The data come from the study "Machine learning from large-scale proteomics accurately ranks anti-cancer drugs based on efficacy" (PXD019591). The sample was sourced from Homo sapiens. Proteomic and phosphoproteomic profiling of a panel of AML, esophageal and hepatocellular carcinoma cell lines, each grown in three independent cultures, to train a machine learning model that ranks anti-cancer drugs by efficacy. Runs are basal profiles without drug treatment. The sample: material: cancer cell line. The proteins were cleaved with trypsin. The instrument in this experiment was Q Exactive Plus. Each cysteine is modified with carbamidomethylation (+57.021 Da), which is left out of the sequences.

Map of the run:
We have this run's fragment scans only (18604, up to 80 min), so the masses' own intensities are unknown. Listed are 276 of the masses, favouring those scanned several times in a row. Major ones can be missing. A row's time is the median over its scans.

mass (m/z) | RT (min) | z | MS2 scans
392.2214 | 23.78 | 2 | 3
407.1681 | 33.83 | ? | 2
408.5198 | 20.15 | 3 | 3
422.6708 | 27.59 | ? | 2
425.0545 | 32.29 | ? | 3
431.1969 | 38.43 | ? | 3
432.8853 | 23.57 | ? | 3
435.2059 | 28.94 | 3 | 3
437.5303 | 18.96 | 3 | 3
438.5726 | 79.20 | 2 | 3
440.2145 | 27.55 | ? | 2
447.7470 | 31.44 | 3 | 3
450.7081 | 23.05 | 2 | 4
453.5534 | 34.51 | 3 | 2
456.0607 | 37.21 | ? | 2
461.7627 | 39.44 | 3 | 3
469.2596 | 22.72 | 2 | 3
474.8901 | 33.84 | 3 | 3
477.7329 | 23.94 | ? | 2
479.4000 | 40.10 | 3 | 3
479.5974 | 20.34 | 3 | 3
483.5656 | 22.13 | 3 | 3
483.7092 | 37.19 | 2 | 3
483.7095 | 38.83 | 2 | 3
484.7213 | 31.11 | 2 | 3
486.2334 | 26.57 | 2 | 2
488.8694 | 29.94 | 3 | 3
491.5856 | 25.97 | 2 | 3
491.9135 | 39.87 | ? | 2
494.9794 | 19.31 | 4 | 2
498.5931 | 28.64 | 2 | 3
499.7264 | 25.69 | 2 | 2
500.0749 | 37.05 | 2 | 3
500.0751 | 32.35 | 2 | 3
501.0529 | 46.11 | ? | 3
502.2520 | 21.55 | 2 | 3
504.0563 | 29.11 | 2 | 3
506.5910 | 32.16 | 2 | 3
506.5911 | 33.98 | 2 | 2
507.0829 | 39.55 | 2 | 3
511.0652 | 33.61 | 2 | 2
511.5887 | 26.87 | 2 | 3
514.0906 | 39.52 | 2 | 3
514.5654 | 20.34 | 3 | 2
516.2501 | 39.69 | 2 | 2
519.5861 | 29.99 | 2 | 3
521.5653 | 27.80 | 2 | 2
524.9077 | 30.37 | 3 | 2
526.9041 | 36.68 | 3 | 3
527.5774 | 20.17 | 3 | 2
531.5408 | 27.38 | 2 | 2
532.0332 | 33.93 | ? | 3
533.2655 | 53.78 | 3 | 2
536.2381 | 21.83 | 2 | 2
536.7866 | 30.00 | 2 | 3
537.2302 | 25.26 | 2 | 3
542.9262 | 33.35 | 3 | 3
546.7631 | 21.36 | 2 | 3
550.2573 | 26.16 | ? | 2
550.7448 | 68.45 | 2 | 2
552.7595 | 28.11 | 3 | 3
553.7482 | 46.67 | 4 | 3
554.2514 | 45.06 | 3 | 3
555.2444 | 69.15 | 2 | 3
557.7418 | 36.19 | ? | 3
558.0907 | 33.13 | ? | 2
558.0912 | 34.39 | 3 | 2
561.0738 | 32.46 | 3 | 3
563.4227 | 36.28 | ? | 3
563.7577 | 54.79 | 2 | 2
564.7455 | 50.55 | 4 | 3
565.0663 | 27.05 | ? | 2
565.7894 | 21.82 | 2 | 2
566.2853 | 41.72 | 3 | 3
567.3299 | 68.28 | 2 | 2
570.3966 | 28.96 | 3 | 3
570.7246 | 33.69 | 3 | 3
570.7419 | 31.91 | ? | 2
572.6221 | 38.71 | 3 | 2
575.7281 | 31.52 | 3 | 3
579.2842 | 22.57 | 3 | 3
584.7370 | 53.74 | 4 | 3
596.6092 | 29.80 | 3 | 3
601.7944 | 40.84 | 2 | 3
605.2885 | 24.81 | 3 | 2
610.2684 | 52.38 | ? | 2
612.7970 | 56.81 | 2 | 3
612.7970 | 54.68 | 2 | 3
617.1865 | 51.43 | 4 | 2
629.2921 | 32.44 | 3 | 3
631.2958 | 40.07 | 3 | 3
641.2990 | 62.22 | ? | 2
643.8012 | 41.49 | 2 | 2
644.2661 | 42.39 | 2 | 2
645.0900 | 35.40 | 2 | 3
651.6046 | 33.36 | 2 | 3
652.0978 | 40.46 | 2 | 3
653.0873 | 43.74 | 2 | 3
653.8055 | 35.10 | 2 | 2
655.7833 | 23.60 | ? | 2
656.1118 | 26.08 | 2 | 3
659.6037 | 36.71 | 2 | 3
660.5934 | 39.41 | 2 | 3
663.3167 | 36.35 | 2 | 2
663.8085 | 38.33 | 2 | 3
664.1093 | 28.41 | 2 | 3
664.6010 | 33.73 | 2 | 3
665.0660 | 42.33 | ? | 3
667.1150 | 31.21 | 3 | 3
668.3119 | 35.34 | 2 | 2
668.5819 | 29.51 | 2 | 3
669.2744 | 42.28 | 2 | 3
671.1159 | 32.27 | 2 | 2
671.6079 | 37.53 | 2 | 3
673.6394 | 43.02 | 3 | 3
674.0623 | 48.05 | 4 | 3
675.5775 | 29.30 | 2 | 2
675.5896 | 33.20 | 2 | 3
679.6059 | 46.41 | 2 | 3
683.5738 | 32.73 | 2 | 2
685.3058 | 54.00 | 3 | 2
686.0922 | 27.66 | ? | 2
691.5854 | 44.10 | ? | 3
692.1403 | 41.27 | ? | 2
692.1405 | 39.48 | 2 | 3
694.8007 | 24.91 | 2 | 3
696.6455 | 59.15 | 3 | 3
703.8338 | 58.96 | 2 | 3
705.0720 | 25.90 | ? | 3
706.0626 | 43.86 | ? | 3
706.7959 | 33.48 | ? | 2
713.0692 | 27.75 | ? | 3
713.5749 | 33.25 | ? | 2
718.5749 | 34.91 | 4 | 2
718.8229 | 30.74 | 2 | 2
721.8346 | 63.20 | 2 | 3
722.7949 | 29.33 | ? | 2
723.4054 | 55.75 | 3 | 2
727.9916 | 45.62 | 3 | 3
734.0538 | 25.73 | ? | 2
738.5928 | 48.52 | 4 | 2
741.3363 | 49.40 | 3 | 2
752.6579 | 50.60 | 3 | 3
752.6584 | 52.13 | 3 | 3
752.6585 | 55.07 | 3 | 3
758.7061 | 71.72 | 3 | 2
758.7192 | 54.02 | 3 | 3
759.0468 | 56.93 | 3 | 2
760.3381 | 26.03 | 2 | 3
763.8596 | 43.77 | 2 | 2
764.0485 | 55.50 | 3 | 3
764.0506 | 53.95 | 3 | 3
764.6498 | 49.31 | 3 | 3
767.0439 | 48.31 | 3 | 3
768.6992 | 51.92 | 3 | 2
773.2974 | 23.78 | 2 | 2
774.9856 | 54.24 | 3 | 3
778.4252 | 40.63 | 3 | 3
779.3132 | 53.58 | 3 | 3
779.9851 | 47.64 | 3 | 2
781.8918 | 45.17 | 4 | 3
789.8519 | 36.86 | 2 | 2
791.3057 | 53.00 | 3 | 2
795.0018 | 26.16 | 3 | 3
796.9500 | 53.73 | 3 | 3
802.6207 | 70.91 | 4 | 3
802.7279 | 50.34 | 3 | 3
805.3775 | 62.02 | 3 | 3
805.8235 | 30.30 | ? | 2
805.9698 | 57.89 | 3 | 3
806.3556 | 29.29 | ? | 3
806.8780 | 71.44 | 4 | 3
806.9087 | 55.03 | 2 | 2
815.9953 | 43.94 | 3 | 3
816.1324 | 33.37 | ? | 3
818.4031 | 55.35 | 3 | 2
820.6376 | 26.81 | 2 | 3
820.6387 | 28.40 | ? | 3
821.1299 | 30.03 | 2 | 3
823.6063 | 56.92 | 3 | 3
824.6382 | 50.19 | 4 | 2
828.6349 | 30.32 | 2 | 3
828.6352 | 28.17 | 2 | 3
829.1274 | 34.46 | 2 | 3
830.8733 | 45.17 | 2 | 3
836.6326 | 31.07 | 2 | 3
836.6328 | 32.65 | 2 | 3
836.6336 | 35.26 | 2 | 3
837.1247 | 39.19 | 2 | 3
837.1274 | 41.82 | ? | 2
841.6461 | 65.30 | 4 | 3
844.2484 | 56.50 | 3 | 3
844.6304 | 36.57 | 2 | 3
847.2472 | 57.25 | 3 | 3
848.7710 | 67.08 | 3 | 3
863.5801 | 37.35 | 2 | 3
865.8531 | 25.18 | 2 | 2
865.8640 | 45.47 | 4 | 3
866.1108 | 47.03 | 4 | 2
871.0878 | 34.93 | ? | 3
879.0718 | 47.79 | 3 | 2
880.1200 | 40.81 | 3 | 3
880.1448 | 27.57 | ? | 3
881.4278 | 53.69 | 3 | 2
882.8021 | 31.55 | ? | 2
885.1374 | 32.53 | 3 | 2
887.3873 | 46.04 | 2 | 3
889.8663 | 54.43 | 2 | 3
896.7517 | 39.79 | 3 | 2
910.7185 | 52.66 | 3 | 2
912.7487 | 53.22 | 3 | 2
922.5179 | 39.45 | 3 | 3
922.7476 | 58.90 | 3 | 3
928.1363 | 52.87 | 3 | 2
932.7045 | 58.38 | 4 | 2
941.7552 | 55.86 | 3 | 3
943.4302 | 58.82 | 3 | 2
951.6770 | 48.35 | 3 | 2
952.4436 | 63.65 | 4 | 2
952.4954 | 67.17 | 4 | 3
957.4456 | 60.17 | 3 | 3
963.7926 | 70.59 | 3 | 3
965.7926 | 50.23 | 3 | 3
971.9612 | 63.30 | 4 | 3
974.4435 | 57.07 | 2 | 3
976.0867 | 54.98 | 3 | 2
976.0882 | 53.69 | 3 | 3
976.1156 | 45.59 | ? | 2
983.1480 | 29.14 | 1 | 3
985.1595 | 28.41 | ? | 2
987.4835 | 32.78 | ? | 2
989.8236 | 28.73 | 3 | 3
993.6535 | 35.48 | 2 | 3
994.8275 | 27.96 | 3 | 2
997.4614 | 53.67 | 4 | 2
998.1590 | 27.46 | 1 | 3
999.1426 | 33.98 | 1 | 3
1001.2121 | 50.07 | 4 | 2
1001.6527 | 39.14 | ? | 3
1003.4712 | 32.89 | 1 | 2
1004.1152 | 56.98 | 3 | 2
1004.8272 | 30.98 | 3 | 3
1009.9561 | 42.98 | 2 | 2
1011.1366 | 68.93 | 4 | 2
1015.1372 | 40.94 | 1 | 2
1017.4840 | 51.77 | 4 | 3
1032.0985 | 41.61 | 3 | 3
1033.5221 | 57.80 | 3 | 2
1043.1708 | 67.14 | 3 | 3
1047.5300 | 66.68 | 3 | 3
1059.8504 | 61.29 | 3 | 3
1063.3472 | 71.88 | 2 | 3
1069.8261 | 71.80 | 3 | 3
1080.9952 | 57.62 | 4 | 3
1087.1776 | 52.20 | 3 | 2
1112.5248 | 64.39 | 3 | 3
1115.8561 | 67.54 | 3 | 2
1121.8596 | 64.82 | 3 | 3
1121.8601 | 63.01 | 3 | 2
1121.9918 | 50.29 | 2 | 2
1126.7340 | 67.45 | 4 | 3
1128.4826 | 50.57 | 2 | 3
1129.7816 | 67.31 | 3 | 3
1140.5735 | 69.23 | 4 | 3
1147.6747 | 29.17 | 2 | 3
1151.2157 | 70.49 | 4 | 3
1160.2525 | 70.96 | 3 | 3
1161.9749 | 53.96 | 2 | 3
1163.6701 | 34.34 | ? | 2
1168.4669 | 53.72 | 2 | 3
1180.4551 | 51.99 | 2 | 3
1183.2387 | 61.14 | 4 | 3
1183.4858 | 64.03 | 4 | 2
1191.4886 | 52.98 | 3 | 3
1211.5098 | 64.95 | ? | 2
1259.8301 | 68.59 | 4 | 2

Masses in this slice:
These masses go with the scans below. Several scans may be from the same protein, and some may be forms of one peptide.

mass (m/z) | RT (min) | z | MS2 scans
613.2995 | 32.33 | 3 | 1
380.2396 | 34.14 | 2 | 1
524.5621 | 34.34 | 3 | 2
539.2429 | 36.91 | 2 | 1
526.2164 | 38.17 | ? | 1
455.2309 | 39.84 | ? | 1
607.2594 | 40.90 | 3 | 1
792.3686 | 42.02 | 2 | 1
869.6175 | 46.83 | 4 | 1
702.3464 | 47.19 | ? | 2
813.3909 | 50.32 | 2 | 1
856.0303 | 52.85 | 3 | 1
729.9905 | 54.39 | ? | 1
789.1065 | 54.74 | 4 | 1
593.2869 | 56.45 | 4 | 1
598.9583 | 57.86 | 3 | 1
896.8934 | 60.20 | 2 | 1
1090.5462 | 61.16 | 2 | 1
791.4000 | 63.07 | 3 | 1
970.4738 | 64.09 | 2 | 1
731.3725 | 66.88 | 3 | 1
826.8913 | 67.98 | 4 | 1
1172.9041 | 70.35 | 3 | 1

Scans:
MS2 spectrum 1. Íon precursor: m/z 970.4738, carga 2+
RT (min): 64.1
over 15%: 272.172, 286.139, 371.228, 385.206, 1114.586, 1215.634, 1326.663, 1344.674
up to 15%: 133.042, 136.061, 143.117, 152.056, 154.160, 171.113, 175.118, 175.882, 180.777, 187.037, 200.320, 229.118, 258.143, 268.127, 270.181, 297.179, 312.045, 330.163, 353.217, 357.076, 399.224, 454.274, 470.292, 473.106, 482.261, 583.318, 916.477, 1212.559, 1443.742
Assigned peaks: 175.118 y1 +R, 272.172 y2 +P, 1212.559 y10, 229.118 b2 +LD, 286.139 b3 +G, 399.224 b4 +L, 454.274 y4-H3PO4, 583.318 y5-H3PO4, 916.477 y8-H3PO4, 1114.586 y10-H3PO4, 1215.634 y11-H3PO4, 1344.674 y12-H3PO4, 1443.742 y13-H3PO4, 268.127 b3-H2O, 258.143 a3, 371.228 a4, 143.117 GL-CO internal, 171.113 GL internal, 270.181 GLV internal, 330.163 VET internal, 385.206 DGLV internal
Likeliest peptide: LDGLVETPTGYIES[Phospho]LPR - 99%
Source protein: Nucleosome assembly protein 1-like 1 (NAP1L1, P55209)

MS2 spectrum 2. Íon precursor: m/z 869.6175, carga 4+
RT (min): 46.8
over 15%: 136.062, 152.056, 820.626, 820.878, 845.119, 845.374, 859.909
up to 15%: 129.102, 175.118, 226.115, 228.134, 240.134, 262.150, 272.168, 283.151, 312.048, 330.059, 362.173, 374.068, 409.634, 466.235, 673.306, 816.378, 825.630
Assigned peaks: 175.118 y1 +R, 262.150 y2 +S, 466.235 y8^2, 673.306 y12^2, 859.909 y15^2 +PYL, 283.151 b3-H3PO4, 845.119 p-H3PO4^4, 845.374 p-H3PO4^4 M+1
Likeliest peptide: GS[Phospho]RPMSMYETGS[Phospho]GQKPYLPMGEASRPEESR - 10% or GS[Phospho]RPMS[Phospho]MYETGSGQKPYLPMGEASRPEESR - 10% or GS[Phospho]RPMSMY[Phospho]ETGSGQKPYLPMGEASRPEESR - 10% or GS[Phospho]RPMSMYET[Phospho]GSGQKPYLPMGEASRPEESR - 5% or another sequence or form - 65%
The peaks do not settle the modification site.
Source protein: ARF GTPase-activating protein GIT2 (GIT2, Q14161), if the peptide is right

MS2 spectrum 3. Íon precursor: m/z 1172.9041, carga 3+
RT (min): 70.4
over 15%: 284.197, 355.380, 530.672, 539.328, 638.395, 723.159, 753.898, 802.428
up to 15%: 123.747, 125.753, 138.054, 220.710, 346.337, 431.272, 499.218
Assigned peaks: 539.328 y5, 638.395 y6 +V, 753.898 y14^2, 802.428 y15^2 +P, 284.197 b3 +VLA
Likeliest peptide: VLAAPPPDS[Phospho]PPAEDVYDVPPPAPDLYDVPPGLR - 30% or VLAAPPPDSPPAEDVY[Phospho]DVPPPAPDLYDVPPGLR - 25% or another sequence or form - 45%
The peaks do not settle the modification site.
Source protein: Breast cancer anti-estrogen resistance protein 1 (BCAR1, P56945), if the peptide is right

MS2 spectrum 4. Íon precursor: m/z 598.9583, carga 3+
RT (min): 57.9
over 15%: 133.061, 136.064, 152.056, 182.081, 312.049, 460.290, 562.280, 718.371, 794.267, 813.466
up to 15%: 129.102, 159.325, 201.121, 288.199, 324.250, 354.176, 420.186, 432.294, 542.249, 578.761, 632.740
Assigned peaks: 133.061 y1 +N, 460.290 b4, 813.466 b7 +PQQ, 432.294 a4, 354.176 PQQ internal
Likeliest peptide: KLFAPQQILQCS[Phospho]PAN - 60% or another sequence or form - 40%
Source protein: Thymidine kinase, cytosolic (TK1, P04183), if the peptide is right

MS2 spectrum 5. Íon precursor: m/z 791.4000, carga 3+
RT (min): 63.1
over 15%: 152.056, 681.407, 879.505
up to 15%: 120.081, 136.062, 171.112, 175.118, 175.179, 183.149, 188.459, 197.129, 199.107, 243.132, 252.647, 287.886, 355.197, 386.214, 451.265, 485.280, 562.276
Assigned peaks: 175.118 y1 +R, 386.214 y4 +GGP, 485.280 y5 +V, 681.407 y7 +PV, 879.505 y9 +PT, 171.112 PT-CO internal, 197.129 PV internal, 199.107 PT internal
Likeliest peptide: ASLDSAGGSGSS[Phospho]PILLPTPVVGGPR - 30% or ASLDSAGGSGS[Phospho]SPILLPTPVVGGPR - 5% or ASLDS[Phospho]AGGSGSSPILLPTPVVGGPR - 5% or ASLDSAGGS[Phospho]GSSPILLPTPVVGGPR - 5% or another sequence or form - 55%
The peaks do not settle the modification site.
Source protein: Rhotekin (RTKN, Q9BST9), if the peptide is right

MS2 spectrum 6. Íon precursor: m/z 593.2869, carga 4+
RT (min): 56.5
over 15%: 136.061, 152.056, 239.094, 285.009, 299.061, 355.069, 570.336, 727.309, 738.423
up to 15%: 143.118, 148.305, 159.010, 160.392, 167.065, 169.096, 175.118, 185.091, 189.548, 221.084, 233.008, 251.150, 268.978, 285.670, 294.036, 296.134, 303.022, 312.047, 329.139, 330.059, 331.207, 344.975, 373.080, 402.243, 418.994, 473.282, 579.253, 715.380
Assigned peaks: 175.118 y1 +R, 331.207 y3 +VG, 402.243 y4 +A, 473.282 y5 +A, 570.336 y6 +P, 285.670 y6^2, 738.423 y8 +PA, 715.380 y15-NH3^2, 727.309 b7-H3PO4, 296.134 SAH internal
Likeliest peptide: S[Phospho]PTMEQAVQTASAHLPAPAAVGR - 35% or SPT[Phospho]MEQAVQTASAHLPAPAAVGR - 25% or SPTMEQAVQTAS[Phospho]AHLPAPAAVGR - 15% or SPTMEQAVQT[Phospho]ASAHLPAPAAVGR - 10%
The peaks do not settle the modification site.
Source protein: Protein LSM14 homolog A (LSM14A, Q8ND56)

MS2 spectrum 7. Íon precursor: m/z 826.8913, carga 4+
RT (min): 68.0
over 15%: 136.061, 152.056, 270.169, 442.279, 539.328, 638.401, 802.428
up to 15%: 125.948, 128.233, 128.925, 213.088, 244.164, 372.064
Assigned peaks: 442.279 y4, 539.328 y5 +P, 270.169 y5^2, 638.401 y6 +V, 802.428 y15^2
Likeliest peptide: AAPPPDS[Phospho]PPAEDVYDVPPPAPDLYDVPPGLR - 30% or AAPPPDSPPAEDVY[Phospho]DVPPPAPDLYDVPPGLR - 25% or another sequence or form - 45%
The peaks do not settle the modification site.
Source protein: Breast cancer anti-estrogen resistance protein 1 (BCAR1, P56945), if the peptide is right

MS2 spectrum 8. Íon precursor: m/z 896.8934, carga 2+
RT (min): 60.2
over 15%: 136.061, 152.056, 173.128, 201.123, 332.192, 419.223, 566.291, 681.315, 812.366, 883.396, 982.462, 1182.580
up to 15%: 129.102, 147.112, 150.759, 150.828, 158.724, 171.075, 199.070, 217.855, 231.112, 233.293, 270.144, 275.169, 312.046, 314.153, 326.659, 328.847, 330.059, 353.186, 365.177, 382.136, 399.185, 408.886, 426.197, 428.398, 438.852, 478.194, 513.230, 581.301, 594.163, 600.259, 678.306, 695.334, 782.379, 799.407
Assigned peaks: 147.112 y1 +K, 275.169 y2 +Q, 332.192 y3 +G, 419.223 y4 +S, 566.291 y5 +F, 681.315 y6 +D, 812.366 y7 +M, 883.396 y8 +A, 982.462 y9 +V, 1182.580 y11 +SL, 201.123 b2 +SI, 129.102 y1-H2O, 270.144 b3-H3PO4, 399.185 b4-H3PO4, 513.230 b5-H3PO4, 600.259 b6-H3PO4, 173.128 a2
Likeliest peptide: SIS[Phospho]ENSLVAMDFSGQK - 98%
Source protein: Isoform 2 of Growth factor receptor-bound protein 14 (GRB14, Q14449-2) (or a close relative)

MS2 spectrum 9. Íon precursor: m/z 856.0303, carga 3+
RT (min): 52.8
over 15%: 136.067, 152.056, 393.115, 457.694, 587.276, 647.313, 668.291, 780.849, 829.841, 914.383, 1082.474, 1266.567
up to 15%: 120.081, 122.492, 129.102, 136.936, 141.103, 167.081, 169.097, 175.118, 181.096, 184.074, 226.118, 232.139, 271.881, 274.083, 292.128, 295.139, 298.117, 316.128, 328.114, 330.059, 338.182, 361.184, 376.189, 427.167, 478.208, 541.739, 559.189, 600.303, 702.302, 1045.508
Assigned peaks: 175.118 y1 +R, 232.139 y2 +G, 361.184 y3 +E, 181.096 y3^2, 587.276 y5 +PE, 702.302 y6 +D, 914.383 y8 +PD, 457.694 y8^2, 1082.474 y10 +PA, 541.739 y10^2, 1266.567 y12 +PS, 829.841 y15^2 +PQS[Phospho], 316.128 b2 +EW, 668.291 y13-H3PO4^2, 780.849 y15-H3PO4^2, 298.117 b2-H2O, 141.103 PA-CO internal, 169.097 PA internal, 226.118 PQ internal, 292.128 YQ internal, 328.114 PDD internal, 393.115 PQS[Phospho] internal, 478.208 WYQ internal
Likeliest peptide: EWYQSTIPQS[Phospho]PSPAPDDPEEGR - 95%
Source protein: Isoform 5 of 3',5'-cyclic-AMP phosphodiesterase 4D (PDE4D, Q08499-6) (or a close relative)

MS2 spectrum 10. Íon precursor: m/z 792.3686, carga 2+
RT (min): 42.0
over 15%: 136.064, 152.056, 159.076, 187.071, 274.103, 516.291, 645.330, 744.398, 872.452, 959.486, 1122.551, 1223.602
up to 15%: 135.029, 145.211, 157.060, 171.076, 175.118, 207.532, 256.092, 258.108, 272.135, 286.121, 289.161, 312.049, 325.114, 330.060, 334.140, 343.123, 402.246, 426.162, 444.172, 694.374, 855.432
Assigned peaks: 175.118 y1 +R, 289.161 y2 +N, 402.246 y3 +L, 516.291 y4 +N, 645.330 y5 +E, 744.398 y6 +V, 872.452 y7 +Q, 959.486 y8 +S, 1122.551 y9 +Y, 1223.602 y10 +T, 187.071 b2 +DA, 274.103 b3 +S, 272.135 y2-NH3, 855.432 y7-NH3, 256.092 b3-H2O, 343.123 b4-H2O, 444.172 b5-H2O, 159.076 a2
Likeliest peptide: DASSTYSQVENLNR - 99%
Source protein: Leucine-rich repeat and WD repeat-containing protein 1 (LRWD1, Q9UFC0)

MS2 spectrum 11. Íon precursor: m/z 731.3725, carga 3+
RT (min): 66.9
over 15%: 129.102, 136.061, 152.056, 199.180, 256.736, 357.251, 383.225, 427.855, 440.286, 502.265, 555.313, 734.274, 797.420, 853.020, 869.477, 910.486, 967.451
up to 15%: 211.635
Assigned peaks: 357.251 y3 +PLK, 967.451 y8, 555.313 b5, 797.420 b7 +QN, 910.486 b8 +L, 129.102 y1-H2O, 440.286 y4-H3PO4, 869.477 y8-H3PO4, 199.180 a2
Likeliest peptide: ILQEAQNLMALTNVDT[Phospho]PLK - 85% or another sequence or form - 15%
Source protein: Cell division cycle 5-like protein (CDC5L, Q99459)

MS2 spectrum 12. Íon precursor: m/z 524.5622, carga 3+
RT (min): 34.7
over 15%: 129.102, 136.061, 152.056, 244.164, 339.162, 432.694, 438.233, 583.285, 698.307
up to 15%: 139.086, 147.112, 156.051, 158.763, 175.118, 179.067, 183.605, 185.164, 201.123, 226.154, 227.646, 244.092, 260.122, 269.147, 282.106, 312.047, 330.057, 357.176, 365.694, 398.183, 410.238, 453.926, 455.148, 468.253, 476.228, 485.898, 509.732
Assigned peaks: 147.112 y1 +K, 244.164 y2 +P, 468.253 y4 +SH, 583.285 y5 +D, 698.307 y6 +D, 398.183 y7^2 +P, 244.092 b2 +QD, 357.176 b3 +L, 129.102 y1-H2O, 226.154 y2-H2O, 432.694 y8-H3PO4^2, 509.732 y10-H3PO4^2, 339.162 b3-H2O, 438.233 b4-H2O, 455.148 DDSH internal
Likeliest peptide: QDLVPGS[Phospho]PDDSHPK - 99%
Source protein: Isoform 6 of Rho GTPase-activating protein 7 (DLC1, Q96QB1-6) (or a close relative)

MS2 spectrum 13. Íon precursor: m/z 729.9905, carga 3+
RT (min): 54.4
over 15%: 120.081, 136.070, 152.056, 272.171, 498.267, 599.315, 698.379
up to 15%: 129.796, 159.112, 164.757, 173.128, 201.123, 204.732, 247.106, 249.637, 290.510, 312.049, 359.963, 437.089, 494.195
Assigned peaks: 272.171 y2 +PR, 498.267 y4 +PE, 249.637 y4^2, 599.315 y5 +T, 698.379 y6 +V, 120.081 immonium F
Likeliest peptide: YQPLASTAS[Phospho]DNDFVTPEPR - 20% or YQPLAS[Phospho]TASDNDFVTPEPR - 20% or YQPLAST[Phospho]ASDNDFVTPEPR - 10% or Y[Phospho]QPLASTASDNDFVTPEPR - 10% or another sequence or form - 40%
The peaks do not settle the modification site.
Source protein: Condensin complex subunit 1 (NCAPD2, Q15021), if the peptide is right

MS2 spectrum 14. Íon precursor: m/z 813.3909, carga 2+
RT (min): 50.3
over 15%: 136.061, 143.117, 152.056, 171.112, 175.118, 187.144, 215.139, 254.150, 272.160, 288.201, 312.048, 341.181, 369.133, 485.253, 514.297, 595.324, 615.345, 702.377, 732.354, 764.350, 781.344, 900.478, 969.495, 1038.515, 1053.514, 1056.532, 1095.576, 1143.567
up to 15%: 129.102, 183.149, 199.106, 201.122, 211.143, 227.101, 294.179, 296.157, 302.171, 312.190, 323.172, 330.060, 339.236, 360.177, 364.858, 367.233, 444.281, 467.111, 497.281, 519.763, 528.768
Assigned peaks: 175.118 y1 +R, 288.201 y2 +L, 514.297 y4 +PE, 615.345 y5 +T, 702.377 y6 +S, 900.478 y8 +PT, 171.112 b2 +GI, 272.160 b3 +T, 969.495 y9-H3PO4, 485.253 y9-H3PO4^2, 1056.532 y10-H3PO4, 528.768 y10-H3PO4^2, 1143.567 y11-H3PO4, 254.150 b3-H2O, 367.233 b4-H2O, 143.117 a2, 187.144 IT-CO internal, 199.106 PT internal, 201.122 LS internal, 215.139 IT internal, 227.101 PE internal, 302.171 TLS internal
Likeliest peptide: GITLSSS[Phospho]PTSTPELR - 98%
Source protein: Multiple PDZ domain protein (MPDZ, O75970)

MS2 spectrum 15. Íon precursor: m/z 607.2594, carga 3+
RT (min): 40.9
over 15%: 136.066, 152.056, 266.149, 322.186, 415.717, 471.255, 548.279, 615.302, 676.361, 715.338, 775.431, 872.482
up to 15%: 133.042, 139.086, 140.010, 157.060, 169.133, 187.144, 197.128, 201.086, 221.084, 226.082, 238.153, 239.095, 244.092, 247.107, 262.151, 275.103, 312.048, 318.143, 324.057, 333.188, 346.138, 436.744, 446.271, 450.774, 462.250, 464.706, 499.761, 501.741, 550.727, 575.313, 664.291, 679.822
Assigned peaks: no ion series assigned
Likeliest peptide: unknown

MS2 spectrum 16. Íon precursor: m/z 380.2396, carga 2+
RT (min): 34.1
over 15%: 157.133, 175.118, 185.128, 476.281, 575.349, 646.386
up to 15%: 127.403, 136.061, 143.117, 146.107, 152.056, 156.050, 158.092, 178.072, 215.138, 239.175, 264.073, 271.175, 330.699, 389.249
Assigned peaks: no ion series assigned
Likeliest peptide: no peptide assigned

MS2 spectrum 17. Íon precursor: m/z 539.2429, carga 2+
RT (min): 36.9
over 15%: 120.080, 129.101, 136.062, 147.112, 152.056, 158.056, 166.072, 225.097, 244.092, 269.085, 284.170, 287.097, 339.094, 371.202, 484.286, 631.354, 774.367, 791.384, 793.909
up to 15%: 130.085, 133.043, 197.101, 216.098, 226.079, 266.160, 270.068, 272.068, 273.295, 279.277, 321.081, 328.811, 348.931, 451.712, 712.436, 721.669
Assigned peaks: no ion series assigned
Likeliest peptide: unknown

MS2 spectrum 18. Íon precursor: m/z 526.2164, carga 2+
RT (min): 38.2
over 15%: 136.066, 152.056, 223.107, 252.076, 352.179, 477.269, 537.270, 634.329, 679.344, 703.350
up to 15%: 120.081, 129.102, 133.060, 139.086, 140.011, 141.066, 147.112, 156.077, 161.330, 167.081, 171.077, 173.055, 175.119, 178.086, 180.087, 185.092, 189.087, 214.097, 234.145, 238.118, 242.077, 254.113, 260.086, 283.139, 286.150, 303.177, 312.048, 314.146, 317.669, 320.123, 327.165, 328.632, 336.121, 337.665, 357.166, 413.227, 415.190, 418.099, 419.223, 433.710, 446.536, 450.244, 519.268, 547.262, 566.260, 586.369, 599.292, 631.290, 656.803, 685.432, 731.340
Assigned peaks: 175.119 y1 +R, 303.177 y2 +Q, 450.244 y3 +F, 537.270 y4 +S, 634.329 y5 +P, 317.669 y5^2, 418.099 b3 +SYS[Phospho], 286.150 y2-NH3, 519.268 y4-H2O, 703.350 y6-H3PO4, 352.179 y6-H3PO4^2, 433.710 y7-H3PO4^2, 320.123 b3-H3PO4, 223.107 a2, 167.081 PS-H2O internal, 185.092 PS internal, 120.081 immonium F
Likeliest peptide: SYS[Phospho]PSFQR - 99%
Source protein: Rho GTPase-activating protein 23 (ARHGAP23, Q9P227)

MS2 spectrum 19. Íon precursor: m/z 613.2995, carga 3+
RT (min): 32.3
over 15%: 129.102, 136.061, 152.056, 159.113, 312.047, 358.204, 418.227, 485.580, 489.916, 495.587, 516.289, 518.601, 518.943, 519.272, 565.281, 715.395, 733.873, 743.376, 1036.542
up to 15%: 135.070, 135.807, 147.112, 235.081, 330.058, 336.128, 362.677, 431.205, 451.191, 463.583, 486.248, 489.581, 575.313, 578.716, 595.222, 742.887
Assigned peaks: 147.112 y1 +K, 418.227 y4 +PSS, 519.272 y5 +T, 715.395 y7 +PV, 358.204 y7^2, 1036.542 y10 +PSH, 575.313 y11^2 +L, 129.102 y1-H2O, 336.128 a3
Likeliest peptide: S[Phospho]VPSHTLPSHPVTPSSK - 65% or SVPS[Phospho]HTLPSHPVTPSSK - 20% or another sequence or form - 15%
The peaks do not settle the modification site.
Source protein: Rho guanine nucleotide exchange factor 7 (ARHGEF7, Q14155)

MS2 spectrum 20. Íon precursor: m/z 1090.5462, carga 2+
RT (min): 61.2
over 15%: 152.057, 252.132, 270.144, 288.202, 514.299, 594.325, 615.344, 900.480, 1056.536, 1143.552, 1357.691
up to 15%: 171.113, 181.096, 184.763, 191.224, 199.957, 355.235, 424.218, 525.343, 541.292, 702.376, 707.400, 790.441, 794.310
Compared with scan 14, this peptide measures about 554.31 Da heavier. The peaks in common include that scan's y2, y4, y5, y6 and y8.
Assigned peaks: 288.202 y2 +LR, 514.299 y4 +PE, 615.344 y5 +T, 702.376 y6 +S, 900.480 y8 +PT, 270.144 b3 +TAP, 1056.536 y10-H3PO4, 1143.552 y11-H3PO4, 1357.691 y13-H3PO4, 252.132 b3-H2O, 424.218 b5-H2O, 594.325 b7-H2O, 707.400 b8-H2O, 171.113 LG internal, 355.235 ALGI internal
Likeliest peptide: TAPTALGITLSSS[Phospho]PTSTPELR - 70% or TAPTALGITLSS[Phospho]SPTSTPELR - 15% or another sequence or form - 15%
The peaks do not settle the modification site.
Source protein: Multiple PDZ domain protein (MPDZ, O75970)

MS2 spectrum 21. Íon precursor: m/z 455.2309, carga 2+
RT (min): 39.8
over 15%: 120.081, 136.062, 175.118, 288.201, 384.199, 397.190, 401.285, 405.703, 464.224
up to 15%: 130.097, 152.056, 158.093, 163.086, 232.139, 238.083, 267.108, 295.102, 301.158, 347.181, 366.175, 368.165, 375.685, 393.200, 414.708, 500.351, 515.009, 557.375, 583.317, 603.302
Assigned peaks: 175.118 y1 +R, 288.201 y2 +L, 401.285 y3 +I, 500.351 y4 +V, 557.375 y5 +G, 158.093 a2
Likeliest peptide: QGS[Phospho]GVILR - 99%
Source protein: Isoform Crk-I of Adapter molecule crk (CRK, P46108-2) (or a close relative)

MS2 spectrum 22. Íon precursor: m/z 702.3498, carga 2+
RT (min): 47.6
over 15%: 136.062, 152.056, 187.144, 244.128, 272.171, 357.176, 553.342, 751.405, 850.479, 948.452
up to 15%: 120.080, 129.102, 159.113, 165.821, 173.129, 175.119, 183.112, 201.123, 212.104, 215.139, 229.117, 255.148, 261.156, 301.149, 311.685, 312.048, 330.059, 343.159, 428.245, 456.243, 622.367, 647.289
Assigned peaks: 175.119 y1 +R, 272.171 y2 +P, 553.342 y5 +PAI, 948.452 y8 +VES[Phospho], 229.117 b2 +LD, 357.176 b3 +Q, 456.243 b4 +V, 255.148 y2-NH3, 622.367 y6-H3PO4, 311.685 y6-H3PO4^2, 751.405 y7-H3PO4, 850.479 y8-H3PO4, 201.123 a2, 343.159 DQV internal
Likeliest peptide: LDQVVES[Phospho]PAIPR - 99%
Source protein: Ankyrin-1 (ANK1, P16157)

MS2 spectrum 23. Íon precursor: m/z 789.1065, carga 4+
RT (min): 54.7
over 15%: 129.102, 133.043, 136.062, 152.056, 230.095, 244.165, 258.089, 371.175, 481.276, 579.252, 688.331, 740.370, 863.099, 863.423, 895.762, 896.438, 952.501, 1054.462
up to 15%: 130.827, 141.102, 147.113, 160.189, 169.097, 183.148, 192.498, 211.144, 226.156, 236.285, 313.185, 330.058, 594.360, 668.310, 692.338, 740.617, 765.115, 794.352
Assigned peaks: 147.113 y1 +K, 244.165 y2 +P, 579.252 y5 +PAS[Phospho], 692.338 y6 +L, 211.144 b2 +LP, 371.175 b3 +C, 668.310 b6 +PAE, 1054.462 b10, 129.102 y1-H2O, 226.156 y2-H2O, 313.185 y3-H3PO4, 481.276 y5-H3PO4, 594.360 y6-H3PO4, 183.148 a2, 133.043 immonium C(cam)
Likeliest peptide: LPCPAEGEAELELRVS[Phospho]EDEEKLPAS[Phospho]PK - 90%
Source protein: [F-actin]-monooxygenase MICAL3 (MICAL3, Q7RTP6)

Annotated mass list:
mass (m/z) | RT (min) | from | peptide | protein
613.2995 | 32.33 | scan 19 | S[Phospho]VPSHTLPSHPVTPSSK (site uncertain) | ARHGEF7
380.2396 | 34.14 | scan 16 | no label | -
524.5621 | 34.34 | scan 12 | QDLVPGS[Phospho]PDDSHPK | DLC1 (or a close relative)
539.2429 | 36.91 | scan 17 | no label | -
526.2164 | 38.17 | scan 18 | SYS[Phospho]PSFQR | ARHGAP23
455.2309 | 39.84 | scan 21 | QGS[Phospho]GVILR | CRK (or a close relative)
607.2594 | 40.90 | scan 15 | no label | -
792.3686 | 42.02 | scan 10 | DASSTYSQVENLNR | LRWD1
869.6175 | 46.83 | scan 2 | GS[Phospho]RPMSMYETGS[Phospho]GQKPYLPMGEASRPEESR (only a guess) | GIT2, if the peptide is right
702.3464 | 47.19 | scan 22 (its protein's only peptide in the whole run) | LDQVVES[Phospho]PAIPR | ANK1 (rests on one peptide)
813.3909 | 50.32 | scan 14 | GITLSSS[Phospho]PTSTPELR | MPDZ
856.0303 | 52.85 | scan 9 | EWYQSTIPQS[Phospho]PSPAPDDPEEGR | PDE4D (or a close relative)
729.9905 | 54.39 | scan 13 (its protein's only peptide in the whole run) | YQPLASTAS[Phospho]DNDFVTPEPR (only a guess) | NCAPD2, if the peptide is right (rests on one peptide)
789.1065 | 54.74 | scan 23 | LPCPAEGEAELELRVS[Phospho]EDEEKLPAS[Phospho]PK | MICAL3
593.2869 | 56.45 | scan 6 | S[Phospho]PTMEQAVQTASAHLPAPAAVGR (site uncertain) | LSM14A
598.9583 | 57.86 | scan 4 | KLFAPQQILQCS[Phospho]PAN (uncertain) | TK1, if the peptide is right
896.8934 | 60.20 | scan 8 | SIS[Phospho]ENSLVAMDFSGQK | GRB14 (or a close relative)
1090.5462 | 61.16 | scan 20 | TAPTALGITLSSS[Phospho]PTSTPELR (site uncertain) | MPDZ
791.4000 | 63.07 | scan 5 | ASLDSAGGSGSS[Phospho]PILLPTPVVGGPR (only a guess) | RTKN, if the peptide is right
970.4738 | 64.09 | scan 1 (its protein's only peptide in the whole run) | LDGLVETPTGYIES[Phospho]LPR | NAP1L1 (rests on one peptide)
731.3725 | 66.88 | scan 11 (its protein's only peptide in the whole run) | ILQEAQNLMALTNVDT[Phospho]PLK | CDC5L (rests on one peptide)
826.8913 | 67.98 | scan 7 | AAPPPDS[Phospho]PPAEDVYDVPPPAPDLYDVPPGLR (only a guess) | BCAR1, if the peptide is right
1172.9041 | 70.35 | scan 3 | VLAAPPPDS[Phospho]PPAEDVYDVPPPAPDLYDVPPGLR (only a guess) | BCAR1, if the peptide is right

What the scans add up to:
- Scans 14 and 20: 2 peptides of Multiple PDZ domain protein (MPDZ, O75970). These scans cover residues 342-362 of its 2070 residues.